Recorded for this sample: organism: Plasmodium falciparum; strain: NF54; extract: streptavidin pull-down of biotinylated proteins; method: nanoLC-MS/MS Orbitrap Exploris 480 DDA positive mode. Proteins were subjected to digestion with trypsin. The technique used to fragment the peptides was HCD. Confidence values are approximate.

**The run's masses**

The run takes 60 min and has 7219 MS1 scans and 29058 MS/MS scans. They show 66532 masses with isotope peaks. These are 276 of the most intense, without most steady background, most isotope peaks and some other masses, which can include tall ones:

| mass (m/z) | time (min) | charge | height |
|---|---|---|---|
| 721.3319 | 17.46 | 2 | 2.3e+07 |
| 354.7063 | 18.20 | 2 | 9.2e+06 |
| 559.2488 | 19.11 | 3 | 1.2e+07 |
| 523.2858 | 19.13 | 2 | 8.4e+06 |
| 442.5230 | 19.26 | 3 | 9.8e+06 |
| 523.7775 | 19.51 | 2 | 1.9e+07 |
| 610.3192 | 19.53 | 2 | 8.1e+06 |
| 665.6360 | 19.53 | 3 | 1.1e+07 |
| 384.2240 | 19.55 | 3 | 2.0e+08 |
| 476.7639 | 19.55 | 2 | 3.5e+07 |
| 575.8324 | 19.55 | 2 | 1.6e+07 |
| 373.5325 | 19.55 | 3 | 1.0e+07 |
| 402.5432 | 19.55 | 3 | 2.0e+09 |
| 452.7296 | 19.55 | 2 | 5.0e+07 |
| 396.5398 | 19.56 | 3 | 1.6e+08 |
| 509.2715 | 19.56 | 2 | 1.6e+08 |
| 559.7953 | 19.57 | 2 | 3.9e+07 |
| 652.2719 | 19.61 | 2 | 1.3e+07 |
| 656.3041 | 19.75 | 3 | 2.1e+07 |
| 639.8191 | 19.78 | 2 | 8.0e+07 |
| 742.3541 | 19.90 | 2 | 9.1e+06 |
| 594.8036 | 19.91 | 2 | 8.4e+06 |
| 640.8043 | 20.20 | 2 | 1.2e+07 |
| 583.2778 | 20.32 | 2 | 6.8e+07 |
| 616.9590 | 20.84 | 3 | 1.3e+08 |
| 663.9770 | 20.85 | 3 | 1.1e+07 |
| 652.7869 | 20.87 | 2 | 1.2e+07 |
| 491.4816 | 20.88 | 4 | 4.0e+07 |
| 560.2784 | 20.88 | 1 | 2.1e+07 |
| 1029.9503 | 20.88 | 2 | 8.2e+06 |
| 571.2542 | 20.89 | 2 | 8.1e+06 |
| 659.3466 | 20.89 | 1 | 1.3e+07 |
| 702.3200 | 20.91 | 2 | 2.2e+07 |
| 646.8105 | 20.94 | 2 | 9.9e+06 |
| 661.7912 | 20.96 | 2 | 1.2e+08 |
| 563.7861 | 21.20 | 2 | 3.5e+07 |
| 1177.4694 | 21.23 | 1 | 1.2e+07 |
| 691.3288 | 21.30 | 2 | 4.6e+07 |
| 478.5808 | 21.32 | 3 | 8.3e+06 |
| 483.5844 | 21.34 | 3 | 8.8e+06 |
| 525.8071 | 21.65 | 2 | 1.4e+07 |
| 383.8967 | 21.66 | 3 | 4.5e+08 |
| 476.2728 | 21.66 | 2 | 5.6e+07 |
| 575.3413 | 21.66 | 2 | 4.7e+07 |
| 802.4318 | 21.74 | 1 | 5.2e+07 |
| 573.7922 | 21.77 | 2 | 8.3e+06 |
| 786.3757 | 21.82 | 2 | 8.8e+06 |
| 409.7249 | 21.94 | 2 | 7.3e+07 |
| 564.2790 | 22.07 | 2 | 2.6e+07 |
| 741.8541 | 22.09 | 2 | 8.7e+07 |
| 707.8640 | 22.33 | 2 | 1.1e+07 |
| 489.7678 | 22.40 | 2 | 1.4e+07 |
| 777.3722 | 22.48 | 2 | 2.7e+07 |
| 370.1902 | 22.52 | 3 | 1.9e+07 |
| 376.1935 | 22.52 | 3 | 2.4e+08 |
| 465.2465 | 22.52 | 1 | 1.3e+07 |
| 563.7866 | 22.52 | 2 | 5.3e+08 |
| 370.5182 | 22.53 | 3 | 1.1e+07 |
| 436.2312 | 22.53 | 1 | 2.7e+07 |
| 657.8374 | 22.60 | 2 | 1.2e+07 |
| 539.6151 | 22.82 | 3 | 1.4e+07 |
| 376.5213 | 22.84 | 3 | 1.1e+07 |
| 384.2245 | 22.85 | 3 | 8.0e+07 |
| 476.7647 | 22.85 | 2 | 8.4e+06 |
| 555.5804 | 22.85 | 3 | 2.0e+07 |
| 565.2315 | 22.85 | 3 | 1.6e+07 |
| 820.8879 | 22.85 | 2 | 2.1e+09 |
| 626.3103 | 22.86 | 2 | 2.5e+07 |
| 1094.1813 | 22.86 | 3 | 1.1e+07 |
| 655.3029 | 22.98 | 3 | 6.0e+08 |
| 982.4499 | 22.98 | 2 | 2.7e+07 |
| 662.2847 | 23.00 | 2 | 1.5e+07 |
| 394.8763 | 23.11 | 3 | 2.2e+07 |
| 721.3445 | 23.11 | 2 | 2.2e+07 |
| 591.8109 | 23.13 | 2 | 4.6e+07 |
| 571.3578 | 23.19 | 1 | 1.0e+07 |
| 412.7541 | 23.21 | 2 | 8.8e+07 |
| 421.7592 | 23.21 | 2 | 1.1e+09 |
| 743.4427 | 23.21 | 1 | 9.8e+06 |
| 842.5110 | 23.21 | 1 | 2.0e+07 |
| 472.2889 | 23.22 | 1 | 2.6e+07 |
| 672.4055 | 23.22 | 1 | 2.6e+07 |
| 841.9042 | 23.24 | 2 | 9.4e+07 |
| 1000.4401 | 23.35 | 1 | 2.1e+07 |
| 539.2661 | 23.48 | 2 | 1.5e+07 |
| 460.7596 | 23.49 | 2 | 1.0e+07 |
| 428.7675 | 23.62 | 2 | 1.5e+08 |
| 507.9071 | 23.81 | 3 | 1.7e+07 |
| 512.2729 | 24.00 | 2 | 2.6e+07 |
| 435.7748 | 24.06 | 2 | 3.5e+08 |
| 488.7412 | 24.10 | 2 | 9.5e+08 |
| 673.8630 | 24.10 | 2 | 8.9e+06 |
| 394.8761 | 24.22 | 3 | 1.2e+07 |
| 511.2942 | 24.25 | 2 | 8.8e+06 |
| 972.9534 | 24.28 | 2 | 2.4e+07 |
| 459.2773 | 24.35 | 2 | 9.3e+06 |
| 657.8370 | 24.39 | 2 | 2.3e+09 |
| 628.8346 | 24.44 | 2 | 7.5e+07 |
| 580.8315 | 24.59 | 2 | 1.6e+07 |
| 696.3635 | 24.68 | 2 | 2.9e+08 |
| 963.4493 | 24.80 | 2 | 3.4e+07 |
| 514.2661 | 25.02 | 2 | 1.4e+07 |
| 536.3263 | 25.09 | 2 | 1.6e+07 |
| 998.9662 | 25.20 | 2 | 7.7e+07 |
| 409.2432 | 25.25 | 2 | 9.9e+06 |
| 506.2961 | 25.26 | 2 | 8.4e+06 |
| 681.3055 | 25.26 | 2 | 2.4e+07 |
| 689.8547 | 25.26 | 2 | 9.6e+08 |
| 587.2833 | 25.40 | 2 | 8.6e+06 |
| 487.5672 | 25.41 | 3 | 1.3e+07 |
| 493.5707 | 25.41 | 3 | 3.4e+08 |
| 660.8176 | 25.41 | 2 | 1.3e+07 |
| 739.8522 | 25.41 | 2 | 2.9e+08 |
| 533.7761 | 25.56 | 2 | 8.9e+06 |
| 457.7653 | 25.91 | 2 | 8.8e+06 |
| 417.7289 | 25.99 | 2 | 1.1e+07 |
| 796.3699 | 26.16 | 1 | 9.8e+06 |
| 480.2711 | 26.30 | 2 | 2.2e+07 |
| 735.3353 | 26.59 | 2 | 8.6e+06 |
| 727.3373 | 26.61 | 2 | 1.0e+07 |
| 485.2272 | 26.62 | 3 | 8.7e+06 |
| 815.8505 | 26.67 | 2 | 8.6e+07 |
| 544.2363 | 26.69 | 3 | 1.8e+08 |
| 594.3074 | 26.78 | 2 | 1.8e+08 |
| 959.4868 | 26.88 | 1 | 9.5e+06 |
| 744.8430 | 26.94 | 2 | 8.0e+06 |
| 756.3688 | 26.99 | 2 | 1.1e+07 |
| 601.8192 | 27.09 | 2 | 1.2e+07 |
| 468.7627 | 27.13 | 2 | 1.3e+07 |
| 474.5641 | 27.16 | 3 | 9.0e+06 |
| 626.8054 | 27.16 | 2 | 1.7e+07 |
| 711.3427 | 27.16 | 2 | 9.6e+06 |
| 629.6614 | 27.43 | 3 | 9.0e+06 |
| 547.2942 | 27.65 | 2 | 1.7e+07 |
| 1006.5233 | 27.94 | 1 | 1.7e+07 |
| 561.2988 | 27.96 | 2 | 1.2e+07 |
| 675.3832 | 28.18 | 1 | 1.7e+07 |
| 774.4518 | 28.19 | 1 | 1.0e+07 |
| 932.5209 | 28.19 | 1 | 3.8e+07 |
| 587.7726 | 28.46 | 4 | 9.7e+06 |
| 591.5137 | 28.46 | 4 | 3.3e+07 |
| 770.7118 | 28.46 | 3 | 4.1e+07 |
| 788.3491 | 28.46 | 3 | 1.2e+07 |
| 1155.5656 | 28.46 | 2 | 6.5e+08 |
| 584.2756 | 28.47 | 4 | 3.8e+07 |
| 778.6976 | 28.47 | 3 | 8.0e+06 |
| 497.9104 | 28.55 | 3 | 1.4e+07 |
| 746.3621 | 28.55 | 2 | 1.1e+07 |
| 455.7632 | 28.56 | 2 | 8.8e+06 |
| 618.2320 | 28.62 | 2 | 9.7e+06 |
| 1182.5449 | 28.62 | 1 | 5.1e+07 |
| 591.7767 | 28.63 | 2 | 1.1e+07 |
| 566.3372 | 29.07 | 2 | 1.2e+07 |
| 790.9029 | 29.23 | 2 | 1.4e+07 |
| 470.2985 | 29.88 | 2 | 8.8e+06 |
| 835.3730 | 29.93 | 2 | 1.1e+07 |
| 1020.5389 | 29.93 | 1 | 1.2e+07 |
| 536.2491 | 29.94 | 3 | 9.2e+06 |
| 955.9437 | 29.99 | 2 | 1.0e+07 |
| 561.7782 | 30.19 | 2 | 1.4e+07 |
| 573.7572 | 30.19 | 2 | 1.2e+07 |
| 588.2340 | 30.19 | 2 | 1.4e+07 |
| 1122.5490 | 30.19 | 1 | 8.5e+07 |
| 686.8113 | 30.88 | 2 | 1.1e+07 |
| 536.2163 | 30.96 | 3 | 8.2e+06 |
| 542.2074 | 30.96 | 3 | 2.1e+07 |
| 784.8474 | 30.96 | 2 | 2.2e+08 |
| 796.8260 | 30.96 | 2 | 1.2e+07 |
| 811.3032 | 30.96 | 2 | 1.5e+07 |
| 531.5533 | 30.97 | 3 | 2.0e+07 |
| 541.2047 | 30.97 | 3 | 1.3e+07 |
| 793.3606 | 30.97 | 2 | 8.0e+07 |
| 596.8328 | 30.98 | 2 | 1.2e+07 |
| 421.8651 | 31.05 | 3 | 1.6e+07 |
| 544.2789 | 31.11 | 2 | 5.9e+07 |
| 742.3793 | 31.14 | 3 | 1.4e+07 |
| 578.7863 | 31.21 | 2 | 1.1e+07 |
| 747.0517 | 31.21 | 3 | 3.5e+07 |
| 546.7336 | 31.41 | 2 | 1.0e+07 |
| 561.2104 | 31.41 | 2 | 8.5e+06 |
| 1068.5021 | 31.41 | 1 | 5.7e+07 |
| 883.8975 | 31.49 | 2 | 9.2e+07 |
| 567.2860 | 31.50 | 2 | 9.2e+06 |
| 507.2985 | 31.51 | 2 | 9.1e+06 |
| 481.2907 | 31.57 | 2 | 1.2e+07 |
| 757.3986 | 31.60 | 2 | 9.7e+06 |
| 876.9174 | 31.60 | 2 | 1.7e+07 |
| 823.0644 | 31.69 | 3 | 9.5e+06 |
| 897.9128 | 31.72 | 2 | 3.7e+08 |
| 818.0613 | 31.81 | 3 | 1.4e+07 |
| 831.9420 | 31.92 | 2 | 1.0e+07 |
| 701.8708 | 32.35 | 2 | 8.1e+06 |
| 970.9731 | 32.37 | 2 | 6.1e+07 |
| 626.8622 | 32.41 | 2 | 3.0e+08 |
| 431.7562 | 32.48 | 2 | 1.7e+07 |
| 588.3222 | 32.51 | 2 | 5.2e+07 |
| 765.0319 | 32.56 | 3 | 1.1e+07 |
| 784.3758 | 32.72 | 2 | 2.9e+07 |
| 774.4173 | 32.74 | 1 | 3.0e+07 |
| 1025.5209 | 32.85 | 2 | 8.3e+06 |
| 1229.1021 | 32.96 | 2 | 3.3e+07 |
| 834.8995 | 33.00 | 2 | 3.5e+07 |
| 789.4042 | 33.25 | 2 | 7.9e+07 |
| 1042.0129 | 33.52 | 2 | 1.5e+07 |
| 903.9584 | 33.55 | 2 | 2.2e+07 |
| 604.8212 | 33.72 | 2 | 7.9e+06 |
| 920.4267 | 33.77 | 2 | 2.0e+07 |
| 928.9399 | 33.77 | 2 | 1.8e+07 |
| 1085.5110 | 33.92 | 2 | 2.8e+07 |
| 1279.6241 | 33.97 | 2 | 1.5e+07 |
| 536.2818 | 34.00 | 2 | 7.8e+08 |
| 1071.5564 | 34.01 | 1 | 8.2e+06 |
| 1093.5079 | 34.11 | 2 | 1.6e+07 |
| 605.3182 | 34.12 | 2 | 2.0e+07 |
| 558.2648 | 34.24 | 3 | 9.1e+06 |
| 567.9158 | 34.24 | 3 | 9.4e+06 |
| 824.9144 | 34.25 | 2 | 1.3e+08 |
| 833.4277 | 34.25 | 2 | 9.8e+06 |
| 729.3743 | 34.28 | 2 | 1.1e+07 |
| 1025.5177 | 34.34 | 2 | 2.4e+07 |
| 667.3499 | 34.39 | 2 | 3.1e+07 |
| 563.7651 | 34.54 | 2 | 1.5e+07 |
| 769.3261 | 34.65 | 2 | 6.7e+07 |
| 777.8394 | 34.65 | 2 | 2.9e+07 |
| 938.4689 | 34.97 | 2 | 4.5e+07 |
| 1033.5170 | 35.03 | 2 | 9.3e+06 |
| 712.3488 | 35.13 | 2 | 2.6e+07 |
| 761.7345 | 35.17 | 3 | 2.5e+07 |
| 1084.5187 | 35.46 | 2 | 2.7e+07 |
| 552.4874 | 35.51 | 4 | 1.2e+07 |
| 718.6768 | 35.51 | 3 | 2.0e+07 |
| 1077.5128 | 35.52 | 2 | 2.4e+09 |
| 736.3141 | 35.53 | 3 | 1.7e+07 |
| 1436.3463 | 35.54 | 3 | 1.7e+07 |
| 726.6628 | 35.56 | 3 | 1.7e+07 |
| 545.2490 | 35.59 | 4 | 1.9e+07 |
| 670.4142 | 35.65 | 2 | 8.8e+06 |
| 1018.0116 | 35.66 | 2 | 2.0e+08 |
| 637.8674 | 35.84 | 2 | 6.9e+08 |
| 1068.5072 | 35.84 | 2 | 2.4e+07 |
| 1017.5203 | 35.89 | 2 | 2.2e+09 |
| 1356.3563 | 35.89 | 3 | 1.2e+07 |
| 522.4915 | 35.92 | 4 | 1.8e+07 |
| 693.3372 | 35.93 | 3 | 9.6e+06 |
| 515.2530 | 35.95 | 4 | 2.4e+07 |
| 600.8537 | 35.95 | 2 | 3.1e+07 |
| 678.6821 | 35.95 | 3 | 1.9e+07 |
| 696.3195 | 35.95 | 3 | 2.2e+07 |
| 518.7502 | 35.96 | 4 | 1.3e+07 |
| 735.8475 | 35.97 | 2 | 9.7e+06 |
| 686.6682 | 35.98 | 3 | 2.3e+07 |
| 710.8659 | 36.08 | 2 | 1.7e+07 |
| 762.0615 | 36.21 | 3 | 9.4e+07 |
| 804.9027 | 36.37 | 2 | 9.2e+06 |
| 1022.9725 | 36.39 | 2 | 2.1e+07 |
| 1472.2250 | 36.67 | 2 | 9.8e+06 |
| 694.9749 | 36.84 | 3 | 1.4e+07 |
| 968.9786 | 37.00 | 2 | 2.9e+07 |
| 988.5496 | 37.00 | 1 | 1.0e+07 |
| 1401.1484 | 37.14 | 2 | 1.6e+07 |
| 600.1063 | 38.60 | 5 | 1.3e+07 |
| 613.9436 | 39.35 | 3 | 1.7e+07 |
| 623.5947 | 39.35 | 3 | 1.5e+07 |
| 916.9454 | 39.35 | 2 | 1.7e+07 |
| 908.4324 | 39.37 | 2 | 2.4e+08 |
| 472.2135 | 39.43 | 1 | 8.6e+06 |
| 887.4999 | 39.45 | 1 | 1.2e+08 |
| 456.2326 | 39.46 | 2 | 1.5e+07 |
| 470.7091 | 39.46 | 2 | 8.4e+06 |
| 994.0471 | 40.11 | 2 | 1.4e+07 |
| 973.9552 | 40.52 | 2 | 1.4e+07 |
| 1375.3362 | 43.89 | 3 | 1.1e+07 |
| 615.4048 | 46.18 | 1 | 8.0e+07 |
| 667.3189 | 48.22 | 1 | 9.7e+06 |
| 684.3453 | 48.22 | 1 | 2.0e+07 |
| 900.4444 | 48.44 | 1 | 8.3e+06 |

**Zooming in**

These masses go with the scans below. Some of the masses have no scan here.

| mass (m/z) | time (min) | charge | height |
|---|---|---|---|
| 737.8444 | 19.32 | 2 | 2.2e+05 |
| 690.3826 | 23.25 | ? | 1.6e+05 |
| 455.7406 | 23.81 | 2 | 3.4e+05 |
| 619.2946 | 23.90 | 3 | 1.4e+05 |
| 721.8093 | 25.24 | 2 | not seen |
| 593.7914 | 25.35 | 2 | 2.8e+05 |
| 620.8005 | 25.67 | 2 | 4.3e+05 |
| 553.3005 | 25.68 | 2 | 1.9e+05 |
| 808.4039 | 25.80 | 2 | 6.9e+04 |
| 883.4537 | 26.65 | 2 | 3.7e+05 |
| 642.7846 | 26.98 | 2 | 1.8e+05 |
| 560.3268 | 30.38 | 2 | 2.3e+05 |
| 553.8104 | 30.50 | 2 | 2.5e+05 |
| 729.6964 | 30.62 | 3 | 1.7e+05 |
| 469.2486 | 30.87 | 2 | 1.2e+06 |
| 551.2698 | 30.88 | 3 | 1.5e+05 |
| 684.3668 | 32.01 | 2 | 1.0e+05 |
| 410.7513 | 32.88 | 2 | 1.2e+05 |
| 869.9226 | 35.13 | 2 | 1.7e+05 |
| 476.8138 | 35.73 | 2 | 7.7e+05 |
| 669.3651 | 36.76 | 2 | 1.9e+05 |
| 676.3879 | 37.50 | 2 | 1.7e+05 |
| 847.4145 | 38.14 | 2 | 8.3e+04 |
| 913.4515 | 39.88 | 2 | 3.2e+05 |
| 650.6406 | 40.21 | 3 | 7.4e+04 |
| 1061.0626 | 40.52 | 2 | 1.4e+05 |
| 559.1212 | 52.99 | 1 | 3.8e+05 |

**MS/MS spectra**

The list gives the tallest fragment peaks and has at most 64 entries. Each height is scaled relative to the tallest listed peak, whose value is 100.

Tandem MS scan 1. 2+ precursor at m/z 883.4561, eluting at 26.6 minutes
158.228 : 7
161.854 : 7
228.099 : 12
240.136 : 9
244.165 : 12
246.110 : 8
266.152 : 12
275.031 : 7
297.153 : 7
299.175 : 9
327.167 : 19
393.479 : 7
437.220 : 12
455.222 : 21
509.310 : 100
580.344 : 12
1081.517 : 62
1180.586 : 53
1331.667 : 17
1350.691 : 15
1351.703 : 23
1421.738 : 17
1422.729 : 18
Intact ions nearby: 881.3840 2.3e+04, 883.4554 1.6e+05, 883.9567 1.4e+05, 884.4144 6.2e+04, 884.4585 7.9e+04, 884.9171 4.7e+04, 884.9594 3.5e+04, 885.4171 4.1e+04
Interpretation: SASVAGIVGADEEAPPAPK
Assignment confidence: fairly high, 90%
Assigned peaks: 509.310 y5 | 1081.517 y11 | 1180.586 y12 | 1351.703 y14 13C | 455.222 b6-H2O | 327.167 b4-H2O | 1421.738 y15 | 1350.691 y14 | 580.344 y6 | 228.099 b3-H2O | 266.152 APP internal | 244.165 y2 | 246.110 b3

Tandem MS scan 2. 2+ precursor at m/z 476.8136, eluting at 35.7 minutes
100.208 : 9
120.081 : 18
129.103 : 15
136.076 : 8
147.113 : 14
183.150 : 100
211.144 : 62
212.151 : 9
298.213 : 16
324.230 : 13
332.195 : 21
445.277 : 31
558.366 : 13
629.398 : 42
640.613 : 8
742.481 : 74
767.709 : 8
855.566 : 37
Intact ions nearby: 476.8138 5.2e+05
Interpretation: PLLAILGGAK
Assignment confidence: high, 99%
Assigned peaks: 183.150 a2 | 742.481 y8 | 211.144 b2 | 629.398 y7 | 855.566 y9 | 445.277 y5 | 332.195 y4 | 298.213 LLA internal | 129.103 y1-H2O | 147.113 y1 | 558.366 y6 | 324.230 b3

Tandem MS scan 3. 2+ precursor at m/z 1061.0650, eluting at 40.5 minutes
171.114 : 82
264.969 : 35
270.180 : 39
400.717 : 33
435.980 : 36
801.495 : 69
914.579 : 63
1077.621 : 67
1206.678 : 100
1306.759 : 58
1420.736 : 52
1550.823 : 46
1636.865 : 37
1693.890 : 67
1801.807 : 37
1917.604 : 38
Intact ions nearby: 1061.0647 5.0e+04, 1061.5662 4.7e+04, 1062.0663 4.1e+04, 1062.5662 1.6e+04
Interpretation: VAVASGSEDVEYITVVDVLR
Assignment confidence: fairly high, 90%
Assigned peaks: 1206.678 y10 | 171.114 b2 | 801.495 y7 | 1693.890 y15 | 1077.621 y9 | 914.579 y8 | 270.180 b3 | 1636.865 y14

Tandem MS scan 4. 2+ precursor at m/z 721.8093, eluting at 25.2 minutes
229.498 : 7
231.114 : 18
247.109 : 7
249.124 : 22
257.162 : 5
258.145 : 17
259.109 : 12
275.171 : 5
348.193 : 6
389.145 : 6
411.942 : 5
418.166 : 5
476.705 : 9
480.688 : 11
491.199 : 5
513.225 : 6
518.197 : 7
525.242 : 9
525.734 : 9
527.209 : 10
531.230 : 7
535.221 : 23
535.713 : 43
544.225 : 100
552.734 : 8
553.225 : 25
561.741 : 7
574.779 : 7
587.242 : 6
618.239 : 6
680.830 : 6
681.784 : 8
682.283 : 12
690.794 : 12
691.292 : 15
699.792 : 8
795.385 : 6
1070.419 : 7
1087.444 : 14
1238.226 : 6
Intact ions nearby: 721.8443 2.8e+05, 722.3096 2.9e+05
Interpretation: none found

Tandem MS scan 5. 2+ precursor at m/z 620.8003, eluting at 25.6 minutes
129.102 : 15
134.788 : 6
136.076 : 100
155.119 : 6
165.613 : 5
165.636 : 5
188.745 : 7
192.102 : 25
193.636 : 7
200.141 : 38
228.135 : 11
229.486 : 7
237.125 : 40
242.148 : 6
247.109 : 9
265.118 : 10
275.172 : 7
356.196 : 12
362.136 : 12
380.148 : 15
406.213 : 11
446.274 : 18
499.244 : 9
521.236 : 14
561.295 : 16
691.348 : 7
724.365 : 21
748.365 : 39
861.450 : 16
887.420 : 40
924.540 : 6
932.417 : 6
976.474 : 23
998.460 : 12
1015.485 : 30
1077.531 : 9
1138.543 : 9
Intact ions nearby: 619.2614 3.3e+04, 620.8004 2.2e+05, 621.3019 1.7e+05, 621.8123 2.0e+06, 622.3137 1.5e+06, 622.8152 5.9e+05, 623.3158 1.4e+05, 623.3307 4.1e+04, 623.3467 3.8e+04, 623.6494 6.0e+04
Interpretation: YTDLGGLDMQK
Assignment confidence: high, 99%
Assigned peaks: 136.076 Y immonium | 237.125 a2 | 748.365 y7 | 976.474 y9 | 861.450 y8 | 380.148 b3 | 129.102 y1-H2O | 521.236 y4 | 362.136 b3-H2O | 228.135 LGG internal | 406.213 y3 | 265.118 b2 | 1077.531 y10 | 247.109 b2-H2O | 691.348 y6 | 275.172 y2

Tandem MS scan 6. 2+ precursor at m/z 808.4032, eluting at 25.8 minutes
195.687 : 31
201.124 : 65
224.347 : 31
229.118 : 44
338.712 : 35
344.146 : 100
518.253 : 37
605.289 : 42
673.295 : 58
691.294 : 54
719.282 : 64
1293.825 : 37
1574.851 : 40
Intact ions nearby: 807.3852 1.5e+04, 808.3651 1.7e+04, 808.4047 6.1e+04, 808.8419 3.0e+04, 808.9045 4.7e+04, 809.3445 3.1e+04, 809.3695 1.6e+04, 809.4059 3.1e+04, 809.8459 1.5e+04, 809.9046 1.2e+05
Interpretation: DIDVNNINISQENK
Assignment confidence: fairly high, 90%
Assigned peaks: 344.146 b3 | 201.124 a2 | 229.118 b2 | 605.289 y5 | 518.253 y4

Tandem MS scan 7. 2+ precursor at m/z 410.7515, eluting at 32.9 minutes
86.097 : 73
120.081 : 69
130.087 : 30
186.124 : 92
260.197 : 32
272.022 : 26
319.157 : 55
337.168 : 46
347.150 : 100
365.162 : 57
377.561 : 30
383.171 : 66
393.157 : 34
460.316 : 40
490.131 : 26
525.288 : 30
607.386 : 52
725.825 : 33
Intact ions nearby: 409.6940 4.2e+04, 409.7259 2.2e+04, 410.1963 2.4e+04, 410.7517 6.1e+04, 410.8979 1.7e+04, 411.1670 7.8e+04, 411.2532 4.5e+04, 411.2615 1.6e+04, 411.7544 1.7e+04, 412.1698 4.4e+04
Interpretation: NVFSILK
Assignment confidence: medium, 65%
Assigned peaks: 186.124 a2 | 86.097 L/I immonium | 120.081 F immonium | 607.386 y5 | 460.316 y4 | 260.197 y2 | 130.087 y1-NH3

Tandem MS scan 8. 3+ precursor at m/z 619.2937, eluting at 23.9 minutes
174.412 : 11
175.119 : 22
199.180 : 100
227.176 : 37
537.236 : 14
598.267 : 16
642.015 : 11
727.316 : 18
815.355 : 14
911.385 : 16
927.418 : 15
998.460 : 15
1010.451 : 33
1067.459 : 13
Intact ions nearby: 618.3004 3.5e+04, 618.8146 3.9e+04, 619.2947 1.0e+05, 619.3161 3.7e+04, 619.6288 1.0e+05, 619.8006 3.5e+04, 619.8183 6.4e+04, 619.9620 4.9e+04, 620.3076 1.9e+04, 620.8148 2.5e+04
Interpretation: LILEDC[Carbamidomethyl]NASLEHNDGR
Assignment confidence: fairly high, 90%
Assigned peaks: 199.180 a2 | 227.176 b2 | 175.119 y1 | 727.316 y6 | 598.267 y5 | 927.418 y8 | 998.460 y9 | 815.355 y14^2

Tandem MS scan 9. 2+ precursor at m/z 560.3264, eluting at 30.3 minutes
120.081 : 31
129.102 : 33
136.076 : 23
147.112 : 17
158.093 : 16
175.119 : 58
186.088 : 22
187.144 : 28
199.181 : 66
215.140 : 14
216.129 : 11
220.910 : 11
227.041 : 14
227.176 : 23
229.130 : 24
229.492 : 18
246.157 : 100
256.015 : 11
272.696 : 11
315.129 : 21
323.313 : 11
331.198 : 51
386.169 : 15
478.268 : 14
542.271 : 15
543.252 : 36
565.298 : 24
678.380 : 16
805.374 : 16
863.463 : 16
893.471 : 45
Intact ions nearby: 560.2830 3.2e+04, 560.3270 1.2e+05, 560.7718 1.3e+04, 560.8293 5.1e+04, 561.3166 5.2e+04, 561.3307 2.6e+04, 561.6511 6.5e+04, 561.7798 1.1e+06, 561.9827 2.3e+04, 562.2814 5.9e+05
Interpretation: LLNTISFPSK
Assignment confidence: high, 99%
Assigned peaks: 199.181 a2 | 331.198 y3 | 893.471 y8 | 129.102 y1-H2O | 120.081 F immonium | 565.298 y5 | 227.176 b2 | 147.112 y1 | 678.380 y6 | 478.268 y4

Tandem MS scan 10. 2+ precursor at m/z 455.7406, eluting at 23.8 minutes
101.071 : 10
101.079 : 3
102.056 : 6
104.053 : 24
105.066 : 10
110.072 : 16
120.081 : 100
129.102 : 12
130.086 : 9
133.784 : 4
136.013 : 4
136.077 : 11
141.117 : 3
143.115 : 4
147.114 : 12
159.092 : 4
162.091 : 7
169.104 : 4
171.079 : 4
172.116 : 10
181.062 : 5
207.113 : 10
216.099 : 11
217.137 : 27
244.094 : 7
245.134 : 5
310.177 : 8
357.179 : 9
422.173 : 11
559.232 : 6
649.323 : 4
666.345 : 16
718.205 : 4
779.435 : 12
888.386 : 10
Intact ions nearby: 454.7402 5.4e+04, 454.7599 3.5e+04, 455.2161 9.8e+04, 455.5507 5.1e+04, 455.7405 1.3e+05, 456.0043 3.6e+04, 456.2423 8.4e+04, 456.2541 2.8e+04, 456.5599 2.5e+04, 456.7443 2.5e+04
Interpretation: MLDQLYK
Assignment confidence: medium, 70%
Assigned peaks: 217.137 a2 | 104.053 M immonium | 666.345 y5 | 147.114 y1 | 779.435 y6 | 129.102 y1-H2O | 136.077 Y immonium | 101.071 Q immonium | 130.086 y1-NH3 | 357.179 LDQ internal | 310.177 y2 | 245.134 b2 | 649.323 y5-NH3

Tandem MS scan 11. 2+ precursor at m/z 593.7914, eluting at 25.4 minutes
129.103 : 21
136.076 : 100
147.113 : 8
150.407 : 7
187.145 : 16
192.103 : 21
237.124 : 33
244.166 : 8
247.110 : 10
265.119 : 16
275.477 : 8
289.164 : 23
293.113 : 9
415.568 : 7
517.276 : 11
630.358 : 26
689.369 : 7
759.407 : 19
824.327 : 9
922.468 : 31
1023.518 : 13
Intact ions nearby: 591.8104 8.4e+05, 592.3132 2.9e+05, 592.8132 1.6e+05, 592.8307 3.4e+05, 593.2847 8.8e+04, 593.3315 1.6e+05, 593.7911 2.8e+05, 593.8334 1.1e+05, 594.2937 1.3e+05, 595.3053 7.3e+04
Interpretation: YTYELIDNR
Assignment confidence: high, 99%
Assigned peaks: 136.076 Y immonium | 237.124 a2 | 922.468 y7 | 630.358 y5 | 289.164 y2 | 759.407 y6 | 265.119 b2 | 1023.518 y8 | 517.276 y4 | 247.110 b2-H2O | 293.113 YE internal

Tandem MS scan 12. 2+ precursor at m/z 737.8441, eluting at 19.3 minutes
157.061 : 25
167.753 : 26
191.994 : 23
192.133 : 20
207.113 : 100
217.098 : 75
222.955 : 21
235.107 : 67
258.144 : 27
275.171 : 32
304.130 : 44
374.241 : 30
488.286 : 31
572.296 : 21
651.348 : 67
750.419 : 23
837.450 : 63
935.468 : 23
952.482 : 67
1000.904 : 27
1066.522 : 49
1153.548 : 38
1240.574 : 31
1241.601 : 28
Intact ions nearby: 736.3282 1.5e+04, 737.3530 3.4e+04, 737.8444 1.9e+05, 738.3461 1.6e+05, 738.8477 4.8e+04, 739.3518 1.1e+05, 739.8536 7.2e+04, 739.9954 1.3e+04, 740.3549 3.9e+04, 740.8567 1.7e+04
Interpretation: FSSSNN[Deamidated]SVYNVQK
Assignment confidence: fairly high, 95%
Assigned peaks: 207.113 a2 | 217.098 b2-H2O | 651.348 y5 | 952.482 y8 | 235.107 b2 | 837.450 y7 | 1066.522 y9 | 304.130 b3-H2O | 1153.548 y10 | 275.171 y2 | 1240.574 y11 | 488.286 y4 | 374.241 y3 | 258.144 y2-NH3 | 750.419 y6

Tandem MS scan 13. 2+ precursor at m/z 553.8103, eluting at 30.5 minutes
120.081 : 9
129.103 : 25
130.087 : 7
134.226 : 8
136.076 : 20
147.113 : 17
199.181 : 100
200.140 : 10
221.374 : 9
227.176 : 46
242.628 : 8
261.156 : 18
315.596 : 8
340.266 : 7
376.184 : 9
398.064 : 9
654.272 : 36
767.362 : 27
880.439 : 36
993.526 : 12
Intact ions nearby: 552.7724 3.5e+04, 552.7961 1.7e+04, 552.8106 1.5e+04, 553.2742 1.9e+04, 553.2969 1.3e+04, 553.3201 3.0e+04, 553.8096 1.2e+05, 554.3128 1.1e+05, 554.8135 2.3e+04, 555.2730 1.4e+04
Interpretation: LILLYDDNK
Assignment confidence: high, 99%
Assigned peaks: 199.181 a2 | 227.176 b2 | 654.272 y5 | 880.439 y7 | 767.362 y6 | 129.103 y1-H2O | 136.076 Y immonium | 261.156 y2 | 147.113 y1 | 993.526 y8 | 376.184 y3 | 340.266 b3 | 130.087 y1-NH3

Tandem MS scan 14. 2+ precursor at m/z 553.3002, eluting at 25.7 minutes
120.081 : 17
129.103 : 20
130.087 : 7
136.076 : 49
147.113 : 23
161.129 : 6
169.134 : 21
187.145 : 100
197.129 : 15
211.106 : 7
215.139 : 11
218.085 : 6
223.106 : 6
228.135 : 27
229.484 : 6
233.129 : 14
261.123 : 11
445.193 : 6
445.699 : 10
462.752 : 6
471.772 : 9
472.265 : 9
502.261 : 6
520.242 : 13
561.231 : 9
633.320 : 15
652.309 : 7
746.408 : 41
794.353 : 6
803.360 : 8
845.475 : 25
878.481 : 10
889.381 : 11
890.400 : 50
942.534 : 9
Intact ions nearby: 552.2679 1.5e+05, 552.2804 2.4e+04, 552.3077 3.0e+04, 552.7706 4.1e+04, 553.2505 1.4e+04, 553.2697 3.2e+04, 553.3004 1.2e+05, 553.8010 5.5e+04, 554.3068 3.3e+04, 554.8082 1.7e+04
Interpretation: YPVLLSNGDK
Assignment confidence: high, 99%
Assigned peaks: 136.076 Y immonium | 746.408 y7 | 845.475 y8 | 147.113 y1 | 129.103 y1-H2O | 633.320 y6 | 233.129 a2 | 520.242 y5 | 261.123 b2 | 942.534 y9 | 471.772 y9^2 | 130.087 y1-NH3 | 462.752 y9-H2O^2

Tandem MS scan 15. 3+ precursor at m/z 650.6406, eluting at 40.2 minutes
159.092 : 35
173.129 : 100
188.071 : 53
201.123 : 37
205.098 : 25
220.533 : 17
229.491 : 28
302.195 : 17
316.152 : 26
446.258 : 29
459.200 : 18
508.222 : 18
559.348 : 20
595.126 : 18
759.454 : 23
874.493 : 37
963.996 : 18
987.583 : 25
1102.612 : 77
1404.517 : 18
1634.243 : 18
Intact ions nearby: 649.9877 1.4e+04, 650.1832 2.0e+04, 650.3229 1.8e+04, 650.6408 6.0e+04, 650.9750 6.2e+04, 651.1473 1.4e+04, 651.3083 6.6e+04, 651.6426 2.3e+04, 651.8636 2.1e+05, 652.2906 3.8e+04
Interpretation: unidentified

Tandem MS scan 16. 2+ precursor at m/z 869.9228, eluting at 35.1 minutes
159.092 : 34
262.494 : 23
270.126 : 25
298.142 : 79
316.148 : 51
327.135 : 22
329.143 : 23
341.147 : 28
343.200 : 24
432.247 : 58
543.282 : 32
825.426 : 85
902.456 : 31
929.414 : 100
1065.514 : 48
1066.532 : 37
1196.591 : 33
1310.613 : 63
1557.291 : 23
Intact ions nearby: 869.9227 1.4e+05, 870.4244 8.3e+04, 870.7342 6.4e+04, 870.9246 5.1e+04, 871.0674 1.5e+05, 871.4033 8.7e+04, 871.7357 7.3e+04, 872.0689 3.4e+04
Interpretation: DSLINMYNDLQN[Deamidated]GLK
Assignment confidence: medium, 80%
Assigned peaks: 298.142 b3-H2O | 1310.613 y11 | 432.247 y4 | 316.148 b3 | 1065.514 y9 | 543.282 b5 | 902.456 y8

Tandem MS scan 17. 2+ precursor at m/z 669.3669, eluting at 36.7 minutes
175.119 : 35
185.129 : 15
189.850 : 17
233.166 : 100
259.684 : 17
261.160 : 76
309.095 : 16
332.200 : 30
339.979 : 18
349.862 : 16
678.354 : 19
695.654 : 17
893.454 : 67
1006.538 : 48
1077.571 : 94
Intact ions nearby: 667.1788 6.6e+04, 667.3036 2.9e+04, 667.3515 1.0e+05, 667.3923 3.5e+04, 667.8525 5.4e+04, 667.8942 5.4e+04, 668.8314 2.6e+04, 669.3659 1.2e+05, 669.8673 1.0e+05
Interpretation: FLALSQNLFER
Assignment confidence: high, 99%
Assigned peaks: 233.166 a2 | 1077.571 y9 | 261.160 b2 | 893.454 y7 | 1006.538 y8 | 175.119 y1 | 332.200 b3 | 678.354 y5 | 185.129 LA internal

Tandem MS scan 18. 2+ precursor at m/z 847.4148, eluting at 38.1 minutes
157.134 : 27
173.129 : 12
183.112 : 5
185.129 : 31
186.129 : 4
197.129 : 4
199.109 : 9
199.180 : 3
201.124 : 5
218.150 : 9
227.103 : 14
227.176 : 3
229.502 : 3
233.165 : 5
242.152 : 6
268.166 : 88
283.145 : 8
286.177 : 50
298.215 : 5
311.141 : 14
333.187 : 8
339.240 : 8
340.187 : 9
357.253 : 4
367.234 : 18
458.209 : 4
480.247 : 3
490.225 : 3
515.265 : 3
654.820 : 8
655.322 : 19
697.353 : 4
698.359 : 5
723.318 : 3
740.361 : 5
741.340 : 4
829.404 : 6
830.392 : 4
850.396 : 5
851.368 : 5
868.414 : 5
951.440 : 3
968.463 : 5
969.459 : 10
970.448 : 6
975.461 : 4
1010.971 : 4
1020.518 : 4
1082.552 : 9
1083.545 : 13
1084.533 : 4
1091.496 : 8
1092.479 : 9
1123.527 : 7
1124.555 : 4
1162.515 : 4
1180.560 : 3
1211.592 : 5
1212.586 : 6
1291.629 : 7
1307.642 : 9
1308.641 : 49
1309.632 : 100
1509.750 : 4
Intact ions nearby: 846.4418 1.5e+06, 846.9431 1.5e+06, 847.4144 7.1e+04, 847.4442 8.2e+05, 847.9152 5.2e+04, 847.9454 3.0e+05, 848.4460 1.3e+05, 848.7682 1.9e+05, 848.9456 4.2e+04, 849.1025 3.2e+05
Interpretation: none found

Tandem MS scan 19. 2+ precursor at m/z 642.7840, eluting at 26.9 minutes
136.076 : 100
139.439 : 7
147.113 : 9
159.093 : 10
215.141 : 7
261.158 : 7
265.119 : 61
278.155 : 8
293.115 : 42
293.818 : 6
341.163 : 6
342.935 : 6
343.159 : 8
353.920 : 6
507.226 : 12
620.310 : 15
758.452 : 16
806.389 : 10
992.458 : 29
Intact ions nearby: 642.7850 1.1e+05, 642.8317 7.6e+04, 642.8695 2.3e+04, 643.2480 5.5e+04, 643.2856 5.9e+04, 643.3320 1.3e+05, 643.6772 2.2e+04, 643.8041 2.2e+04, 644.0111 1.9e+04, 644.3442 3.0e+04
Interpretation: YEGEWINDMK
Assignment confidence: high, 99%
Assigned peaks: 136.076 Y immonium | 265.119 a2 | 293.115 b2 | 992.458 y8 | 620.310 y5 | 507.226 y4 | 806.389 y6 | 159.093 W immonium | 147.113 y1 | 278.155 y2

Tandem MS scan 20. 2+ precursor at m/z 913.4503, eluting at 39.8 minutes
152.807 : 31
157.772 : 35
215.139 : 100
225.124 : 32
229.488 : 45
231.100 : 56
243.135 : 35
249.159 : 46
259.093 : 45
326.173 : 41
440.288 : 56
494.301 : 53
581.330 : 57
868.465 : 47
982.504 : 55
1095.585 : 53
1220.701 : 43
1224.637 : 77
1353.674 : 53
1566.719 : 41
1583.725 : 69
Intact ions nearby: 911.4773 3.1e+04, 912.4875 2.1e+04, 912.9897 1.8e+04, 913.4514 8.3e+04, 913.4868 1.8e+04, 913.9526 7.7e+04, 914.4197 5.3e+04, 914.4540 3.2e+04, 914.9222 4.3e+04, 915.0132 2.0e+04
Interpretation: EITEEELNTWSSFLK
Assignment confidence: high, 99%
Assigned peaks: 215.139 a2 | 1224.637 y10 | 581.330 y5 | 231.100 TE internal | 982.504 y8 | 1095.585 y9 | 1353.674 y11 | 494.301 y4 | 868.465 y7 | 259.093 EE internal | 1566.719 b13 | 326.173 b3-H2O | 243.135 b2 | 225.124 b2-H2O

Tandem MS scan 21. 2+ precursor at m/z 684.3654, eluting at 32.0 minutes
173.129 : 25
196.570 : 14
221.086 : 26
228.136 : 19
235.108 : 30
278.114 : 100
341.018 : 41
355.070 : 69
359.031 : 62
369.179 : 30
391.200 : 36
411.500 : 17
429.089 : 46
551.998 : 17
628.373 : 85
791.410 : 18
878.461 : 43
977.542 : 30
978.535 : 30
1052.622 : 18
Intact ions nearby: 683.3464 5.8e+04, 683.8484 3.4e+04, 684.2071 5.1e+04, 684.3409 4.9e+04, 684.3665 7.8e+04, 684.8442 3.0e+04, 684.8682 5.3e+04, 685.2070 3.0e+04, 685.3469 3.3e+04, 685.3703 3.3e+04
Interpretation: YNLVSYPGVDLK
Assignment confidence: fairly high, 90%
Assigned peaks: 278.114 b2 | 628.373 y6 | 878.461 y8 | 391.200 b3 | 369.179 PGVD internal | 977.542 y9

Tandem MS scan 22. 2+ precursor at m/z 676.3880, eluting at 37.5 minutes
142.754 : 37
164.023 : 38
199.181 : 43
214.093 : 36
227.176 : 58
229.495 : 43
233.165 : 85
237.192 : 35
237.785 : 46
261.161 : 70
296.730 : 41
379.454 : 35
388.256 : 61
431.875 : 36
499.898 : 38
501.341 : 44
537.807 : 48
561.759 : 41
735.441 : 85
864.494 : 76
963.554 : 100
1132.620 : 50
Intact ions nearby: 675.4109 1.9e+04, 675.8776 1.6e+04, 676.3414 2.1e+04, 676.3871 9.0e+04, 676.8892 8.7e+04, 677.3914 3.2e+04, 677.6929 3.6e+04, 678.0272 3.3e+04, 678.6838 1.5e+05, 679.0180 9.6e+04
Interpretation: LFQVEYALGAIK
Assignment confidence: high, 99%
Assigned peaks: 963.554 y9 | 735.441 y7 | 233.165 a2 | 261.161 b2 | 388.256 y4 | 501.341 y5

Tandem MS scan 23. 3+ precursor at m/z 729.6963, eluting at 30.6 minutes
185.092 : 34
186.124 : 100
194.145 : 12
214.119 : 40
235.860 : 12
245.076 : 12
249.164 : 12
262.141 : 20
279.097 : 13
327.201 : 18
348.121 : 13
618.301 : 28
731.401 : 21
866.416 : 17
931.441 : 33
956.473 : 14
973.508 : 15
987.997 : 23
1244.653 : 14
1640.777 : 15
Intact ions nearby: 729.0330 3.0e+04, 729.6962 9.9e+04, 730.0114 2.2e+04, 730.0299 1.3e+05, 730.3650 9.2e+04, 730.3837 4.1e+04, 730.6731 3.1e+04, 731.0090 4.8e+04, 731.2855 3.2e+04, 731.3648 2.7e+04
Interpretation: NVIEDEDKDGVEIINLEDK
Assignment confidence: fairly high, 90%
Assigned peaks: 186.124 a2 | 214.119 b2 | 618.301 y5 | 731.401 y6 | 262.141 y2 | 327.201 b3 | 866.416 y15^2 | 973.508 y8 | 1244.653 y11 | 245.076 ED internal

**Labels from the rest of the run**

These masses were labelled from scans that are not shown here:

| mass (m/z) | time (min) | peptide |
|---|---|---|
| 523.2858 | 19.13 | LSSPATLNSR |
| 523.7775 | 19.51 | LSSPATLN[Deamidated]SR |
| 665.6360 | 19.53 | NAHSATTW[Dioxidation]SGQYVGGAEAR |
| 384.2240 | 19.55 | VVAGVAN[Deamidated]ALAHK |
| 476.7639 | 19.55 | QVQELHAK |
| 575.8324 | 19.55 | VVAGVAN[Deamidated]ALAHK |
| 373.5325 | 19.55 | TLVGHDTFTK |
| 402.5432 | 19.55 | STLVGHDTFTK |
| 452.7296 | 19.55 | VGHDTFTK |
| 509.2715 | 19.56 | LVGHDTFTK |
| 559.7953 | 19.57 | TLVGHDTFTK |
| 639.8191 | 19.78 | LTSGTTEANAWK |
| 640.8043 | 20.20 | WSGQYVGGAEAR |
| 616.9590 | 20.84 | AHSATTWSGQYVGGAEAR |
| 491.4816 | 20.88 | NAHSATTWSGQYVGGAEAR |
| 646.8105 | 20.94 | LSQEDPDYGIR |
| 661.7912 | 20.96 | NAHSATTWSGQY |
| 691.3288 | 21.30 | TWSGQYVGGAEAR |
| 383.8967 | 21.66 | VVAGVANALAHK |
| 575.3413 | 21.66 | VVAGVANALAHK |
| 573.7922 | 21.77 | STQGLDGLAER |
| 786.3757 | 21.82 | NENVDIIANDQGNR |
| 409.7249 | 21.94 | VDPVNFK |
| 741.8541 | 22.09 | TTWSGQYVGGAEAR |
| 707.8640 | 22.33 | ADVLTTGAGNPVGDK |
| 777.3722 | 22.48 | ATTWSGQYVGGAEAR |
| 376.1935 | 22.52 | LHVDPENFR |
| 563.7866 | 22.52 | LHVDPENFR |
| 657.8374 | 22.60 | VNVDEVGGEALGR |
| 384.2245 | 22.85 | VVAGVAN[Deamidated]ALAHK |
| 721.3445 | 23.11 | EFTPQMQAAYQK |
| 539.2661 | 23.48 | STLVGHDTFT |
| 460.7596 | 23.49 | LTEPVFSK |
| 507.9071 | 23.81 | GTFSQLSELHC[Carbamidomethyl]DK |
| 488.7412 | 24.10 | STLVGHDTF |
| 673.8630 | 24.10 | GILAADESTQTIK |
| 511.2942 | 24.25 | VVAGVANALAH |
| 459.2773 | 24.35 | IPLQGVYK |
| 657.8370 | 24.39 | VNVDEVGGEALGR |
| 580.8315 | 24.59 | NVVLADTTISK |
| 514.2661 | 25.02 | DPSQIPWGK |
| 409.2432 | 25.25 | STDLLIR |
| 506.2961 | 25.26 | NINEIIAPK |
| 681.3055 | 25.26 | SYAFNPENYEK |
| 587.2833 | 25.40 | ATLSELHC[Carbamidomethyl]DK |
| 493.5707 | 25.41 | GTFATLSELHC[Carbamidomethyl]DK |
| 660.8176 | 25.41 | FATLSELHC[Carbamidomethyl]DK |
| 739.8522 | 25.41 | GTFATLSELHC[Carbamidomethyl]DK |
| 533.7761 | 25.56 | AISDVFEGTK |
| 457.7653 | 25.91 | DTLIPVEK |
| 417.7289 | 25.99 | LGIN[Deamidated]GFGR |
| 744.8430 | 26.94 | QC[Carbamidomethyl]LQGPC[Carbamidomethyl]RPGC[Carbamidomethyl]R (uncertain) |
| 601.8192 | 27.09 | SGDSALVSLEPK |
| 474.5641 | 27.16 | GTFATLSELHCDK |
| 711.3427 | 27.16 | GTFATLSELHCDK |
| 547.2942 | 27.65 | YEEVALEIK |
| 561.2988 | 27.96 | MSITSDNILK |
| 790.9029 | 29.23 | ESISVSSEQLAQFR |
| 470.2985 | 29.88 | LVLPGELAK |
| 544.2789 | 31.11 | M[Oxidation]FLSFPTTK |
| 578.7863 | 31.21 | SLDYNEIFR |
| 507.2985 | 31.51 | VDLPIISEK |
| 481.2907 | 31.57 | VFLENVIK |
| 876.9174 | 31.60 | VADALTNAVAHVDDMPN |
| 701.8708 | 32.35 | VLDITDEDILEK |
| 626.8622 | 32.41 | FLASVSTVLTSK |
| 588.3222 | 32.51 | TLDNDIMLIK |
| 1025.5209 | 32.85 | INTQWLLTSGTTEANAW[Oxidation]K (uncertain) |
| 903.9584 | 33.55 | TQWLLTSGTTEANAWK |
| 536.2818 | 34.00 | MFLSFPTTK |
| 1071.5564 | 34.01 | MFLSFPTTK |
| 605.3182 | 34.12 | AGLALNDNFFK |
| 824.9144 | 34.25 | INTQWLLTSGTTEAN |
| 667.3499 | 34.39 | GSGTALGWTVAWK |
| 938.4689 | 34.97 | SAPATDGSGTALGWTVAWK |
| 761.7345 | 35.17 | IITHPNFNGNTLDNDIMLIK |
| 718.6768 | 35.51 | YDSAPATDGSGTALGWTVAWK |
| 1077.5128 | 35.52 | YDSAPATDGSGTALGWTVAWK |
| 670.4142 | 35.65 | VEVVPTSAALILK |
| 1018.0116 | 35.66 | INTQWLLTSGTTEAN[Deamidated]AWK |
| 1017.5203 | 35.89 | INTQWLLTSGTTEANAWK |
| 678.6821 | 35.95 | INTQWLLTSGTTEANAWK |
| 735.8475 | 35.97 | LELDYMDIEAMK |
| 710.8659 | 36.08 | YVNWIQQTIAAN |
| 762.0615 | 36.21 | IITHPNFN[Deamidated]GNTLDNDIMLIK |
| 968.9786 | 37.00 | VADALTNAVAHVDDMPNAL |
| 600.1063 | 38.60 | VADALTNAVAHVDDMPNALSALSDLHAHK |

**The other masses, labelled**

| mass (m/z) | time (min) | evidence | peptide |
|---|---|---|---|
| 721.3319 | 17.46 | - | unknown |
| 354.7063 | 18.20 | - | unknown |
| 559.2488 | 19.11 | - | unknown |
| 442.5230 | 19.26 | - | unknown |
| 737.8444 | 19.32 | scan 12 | FSSSNN[Deamidated]SVYNVQK |
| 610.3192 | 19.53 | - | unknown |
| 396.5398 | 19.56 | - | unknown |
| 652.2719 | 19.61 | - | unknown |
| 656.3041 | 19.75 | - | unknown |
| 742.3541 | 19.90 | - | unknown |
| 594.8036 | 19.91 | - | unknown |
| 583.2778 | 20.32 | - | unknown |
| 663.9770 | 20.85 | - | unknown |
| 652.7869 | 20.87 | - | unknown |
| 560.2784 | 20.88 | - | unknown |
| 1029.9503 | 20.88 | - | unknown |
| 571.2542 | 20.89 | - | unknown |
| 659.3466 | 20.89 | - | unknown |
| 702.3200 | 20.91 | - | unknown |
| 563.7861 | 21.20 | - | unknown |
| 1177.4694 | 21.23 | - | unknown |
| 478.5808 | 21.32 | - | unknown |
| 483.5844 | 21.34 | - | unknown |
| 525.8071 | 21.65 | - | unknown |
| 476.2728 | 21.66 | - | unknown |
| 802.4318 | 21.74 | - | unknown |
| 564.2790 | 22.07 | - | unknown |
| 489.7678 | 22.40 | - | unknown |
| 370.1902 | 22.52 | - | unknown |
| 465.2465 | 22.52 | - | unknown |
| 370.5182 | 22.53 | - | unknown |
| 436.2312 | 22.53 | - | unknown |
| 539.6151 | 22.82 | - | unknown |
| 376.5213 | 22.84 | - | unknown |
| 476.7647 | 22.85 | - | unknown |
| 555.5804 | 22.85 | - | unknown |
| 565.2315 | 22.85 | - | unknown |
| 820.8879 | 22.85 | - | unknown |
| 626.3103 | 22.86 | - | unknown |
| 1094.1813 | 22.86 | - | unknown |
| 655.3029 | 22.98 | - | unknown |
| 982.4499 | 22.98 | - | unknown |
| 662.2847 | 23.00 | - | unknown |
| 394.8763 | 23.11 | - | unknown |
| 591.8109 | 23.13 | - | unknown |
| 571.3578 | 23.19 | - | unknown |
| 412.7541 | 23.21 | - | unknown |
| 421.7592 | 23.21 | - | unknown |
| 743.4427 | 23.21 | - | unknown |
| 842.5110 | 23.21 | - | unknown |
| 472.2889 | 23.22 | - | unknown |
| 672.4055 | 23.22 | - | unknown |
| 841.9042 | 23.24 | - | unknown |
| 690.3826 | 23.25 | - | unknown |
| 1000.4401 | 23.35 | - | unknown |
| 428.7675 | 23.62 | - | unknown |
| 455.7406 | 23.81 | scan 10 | MLDQLYK (uncertain) |
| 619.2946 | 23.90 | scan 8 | LILEDC[Carbamidomethyl]NASLEHNDGR |
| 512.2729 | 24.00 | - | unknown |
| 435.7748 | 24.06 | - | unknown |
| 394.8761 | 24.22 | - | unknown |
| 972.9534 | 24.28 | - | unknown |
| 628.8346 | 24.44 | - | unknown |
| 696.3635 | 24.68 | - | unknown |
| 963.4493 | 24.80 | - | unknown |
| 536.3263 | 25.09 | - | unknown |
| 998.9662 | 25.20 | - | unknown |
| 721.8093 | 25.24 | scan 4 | unknown |
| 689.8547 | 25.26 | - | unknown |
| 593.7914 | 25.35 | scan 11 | YTYELIDNR |
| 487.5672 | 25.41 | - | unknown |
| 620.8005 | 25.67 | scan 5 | YTDLGGLDMQK |
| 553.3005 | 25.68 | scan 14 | YPVLLSNGDK |
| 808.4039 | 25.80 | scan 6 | DIDVNNINISQENK |
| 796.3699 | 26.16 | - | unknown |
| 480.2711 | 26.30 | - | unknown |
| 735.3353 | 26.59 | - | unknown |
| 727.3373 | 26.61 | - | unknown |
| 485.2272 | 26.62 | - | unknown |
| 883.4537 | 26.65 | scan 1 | SASVAGIVGADEEAPPAPK |
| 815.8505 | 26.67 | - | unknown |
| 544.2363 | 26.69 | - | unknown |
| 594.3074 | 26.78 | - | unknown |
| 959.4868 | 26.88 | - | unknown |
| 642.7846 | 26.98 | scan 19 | YEGEWINDMK |
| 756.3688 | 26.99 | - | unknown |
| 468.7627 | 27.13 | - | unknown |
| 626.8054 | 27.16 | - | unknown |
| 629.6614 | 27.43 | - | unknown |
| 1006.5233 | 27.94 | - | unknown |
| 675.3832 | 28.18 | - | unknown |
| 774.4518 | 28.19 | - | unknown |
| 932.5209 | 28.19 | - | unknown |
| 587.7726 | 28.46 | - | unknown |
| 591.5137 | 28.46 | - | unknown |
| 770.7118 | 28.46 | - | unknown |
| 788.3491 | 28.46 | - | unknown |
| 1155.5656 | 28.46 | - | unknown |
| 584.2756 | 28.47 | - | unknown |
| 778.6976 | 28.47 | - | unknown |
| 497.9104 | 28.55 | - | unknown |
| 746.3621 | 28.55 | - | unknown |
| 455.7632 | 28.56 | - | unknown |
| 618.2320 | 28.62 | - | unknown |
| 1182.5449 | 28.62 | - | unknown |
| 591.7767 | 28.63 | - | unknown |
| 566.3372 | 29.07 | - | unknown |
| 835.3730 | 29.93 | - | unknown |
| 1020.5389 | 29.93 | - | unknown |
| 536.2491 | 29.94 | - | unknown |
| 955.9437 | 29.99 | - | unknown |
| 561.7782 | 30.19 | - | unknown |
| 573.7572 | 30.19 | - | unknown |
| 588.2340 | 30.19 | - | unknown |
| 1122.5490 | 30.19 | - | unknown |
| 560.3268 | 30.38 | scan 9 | LLNTISFPSK |
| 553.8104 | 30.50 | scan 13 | LILLYDDNK |
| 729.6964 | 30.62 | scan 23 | NVIEDEDKDGVEIINLEDK |
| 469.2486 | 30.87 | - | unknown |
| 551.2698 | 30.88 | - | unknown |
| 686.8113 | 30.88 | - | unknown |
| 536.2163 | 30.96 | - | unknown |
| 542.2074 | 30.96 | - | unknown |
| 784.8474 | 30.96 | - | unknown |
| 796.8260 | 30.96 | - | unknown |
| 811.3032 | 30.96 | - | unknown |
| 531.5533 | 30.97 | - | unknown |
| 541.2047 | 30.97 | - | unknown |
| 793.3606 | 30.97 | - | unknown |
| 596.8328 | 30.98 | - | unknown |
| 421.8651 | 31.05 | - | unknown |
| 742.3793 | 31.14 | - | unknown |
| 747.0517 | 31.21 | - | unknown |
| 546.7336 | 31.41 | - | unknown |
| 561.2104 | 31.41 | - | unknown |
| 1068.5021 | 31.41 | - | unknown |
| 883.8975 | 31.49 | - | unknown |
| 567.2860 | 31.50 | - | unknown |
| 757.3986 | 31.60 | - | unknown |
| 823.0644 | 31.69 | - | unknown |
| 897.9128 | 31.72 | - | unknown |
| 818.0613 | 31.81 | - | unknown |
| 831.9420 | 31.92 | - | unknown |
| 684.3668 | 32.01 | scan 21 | YNLVSYPGVDLK |
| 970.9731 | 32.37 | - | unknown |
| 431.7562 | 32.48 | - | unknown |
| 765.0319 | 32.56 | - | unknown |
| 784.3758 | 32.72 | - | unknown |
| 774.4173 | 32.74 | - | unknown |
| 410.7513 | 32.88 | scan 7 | NVFSILK (uncertain) |
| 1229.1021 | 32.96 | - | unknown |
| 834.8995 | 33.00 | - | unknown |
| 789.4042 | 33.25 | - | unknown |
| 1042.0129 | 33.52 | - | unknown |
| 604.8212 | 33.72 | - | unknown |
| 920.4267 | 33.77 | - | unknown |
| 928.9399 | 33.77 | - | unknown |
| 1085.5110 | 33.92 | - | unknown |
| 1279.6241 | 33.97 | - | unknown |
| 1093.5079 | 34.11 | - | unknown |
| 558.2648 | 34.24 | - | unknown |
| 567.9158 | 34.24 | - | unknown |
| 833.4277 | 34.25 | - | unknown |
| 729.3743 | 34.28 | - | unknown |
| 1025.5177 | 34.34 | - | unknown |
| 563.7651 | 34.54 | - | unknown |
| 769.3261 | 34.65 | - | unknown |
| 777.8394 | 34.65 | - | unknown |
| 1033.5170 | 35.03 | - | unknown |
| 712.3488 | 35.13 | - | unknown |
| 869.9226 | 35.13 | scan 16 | DSLINMYNDLQN[Deamidated]GLK (uncertain) |
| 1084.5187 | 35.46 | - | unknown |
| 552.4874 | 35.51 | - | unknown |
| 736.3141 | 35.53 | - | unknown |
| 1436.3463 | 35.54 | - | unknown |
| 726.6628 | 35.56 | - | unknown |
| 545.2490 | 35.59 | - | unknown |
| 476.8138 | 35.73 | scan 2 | PLLAILGGAK |
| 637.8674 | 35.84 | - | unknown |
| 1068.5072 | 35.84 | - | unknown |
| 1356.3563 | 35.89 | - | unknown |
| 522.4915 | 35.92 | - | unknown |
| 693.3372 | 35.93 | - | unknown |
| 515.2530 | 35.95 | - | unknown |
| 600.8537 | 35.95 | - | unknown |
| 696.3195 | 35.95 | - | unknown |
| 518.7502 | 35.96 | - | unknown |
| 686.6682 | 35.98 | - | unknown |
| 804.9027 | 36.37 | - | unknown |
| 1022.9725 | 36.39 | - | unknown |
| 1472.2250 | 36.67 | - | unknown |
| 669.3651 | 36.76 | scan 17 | FLALSQNLFER |
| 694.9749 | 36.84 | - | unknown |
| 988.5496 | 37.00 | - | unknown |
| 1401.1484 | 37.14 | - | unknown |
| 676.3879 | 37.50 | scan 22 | LFQVEYALGAIK |
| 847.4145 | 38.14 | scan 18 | unknown |
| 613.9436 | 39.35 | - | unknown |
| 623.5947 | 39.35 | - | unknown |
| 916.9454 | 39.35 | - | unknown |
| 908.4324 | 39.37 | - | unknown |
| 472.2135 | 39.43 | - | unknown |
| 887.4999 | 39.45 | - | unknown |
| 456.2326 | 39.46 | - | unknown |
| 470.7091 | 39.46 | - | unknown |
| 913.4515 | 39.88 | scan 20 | EITEEELNTWSSFLK |
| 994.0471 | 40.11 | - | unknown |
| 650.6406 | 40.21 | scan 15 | unknown |
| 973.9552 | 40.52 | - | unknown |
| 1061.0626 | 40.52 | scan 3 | VAVASGSEDVEYITVVDVLR |
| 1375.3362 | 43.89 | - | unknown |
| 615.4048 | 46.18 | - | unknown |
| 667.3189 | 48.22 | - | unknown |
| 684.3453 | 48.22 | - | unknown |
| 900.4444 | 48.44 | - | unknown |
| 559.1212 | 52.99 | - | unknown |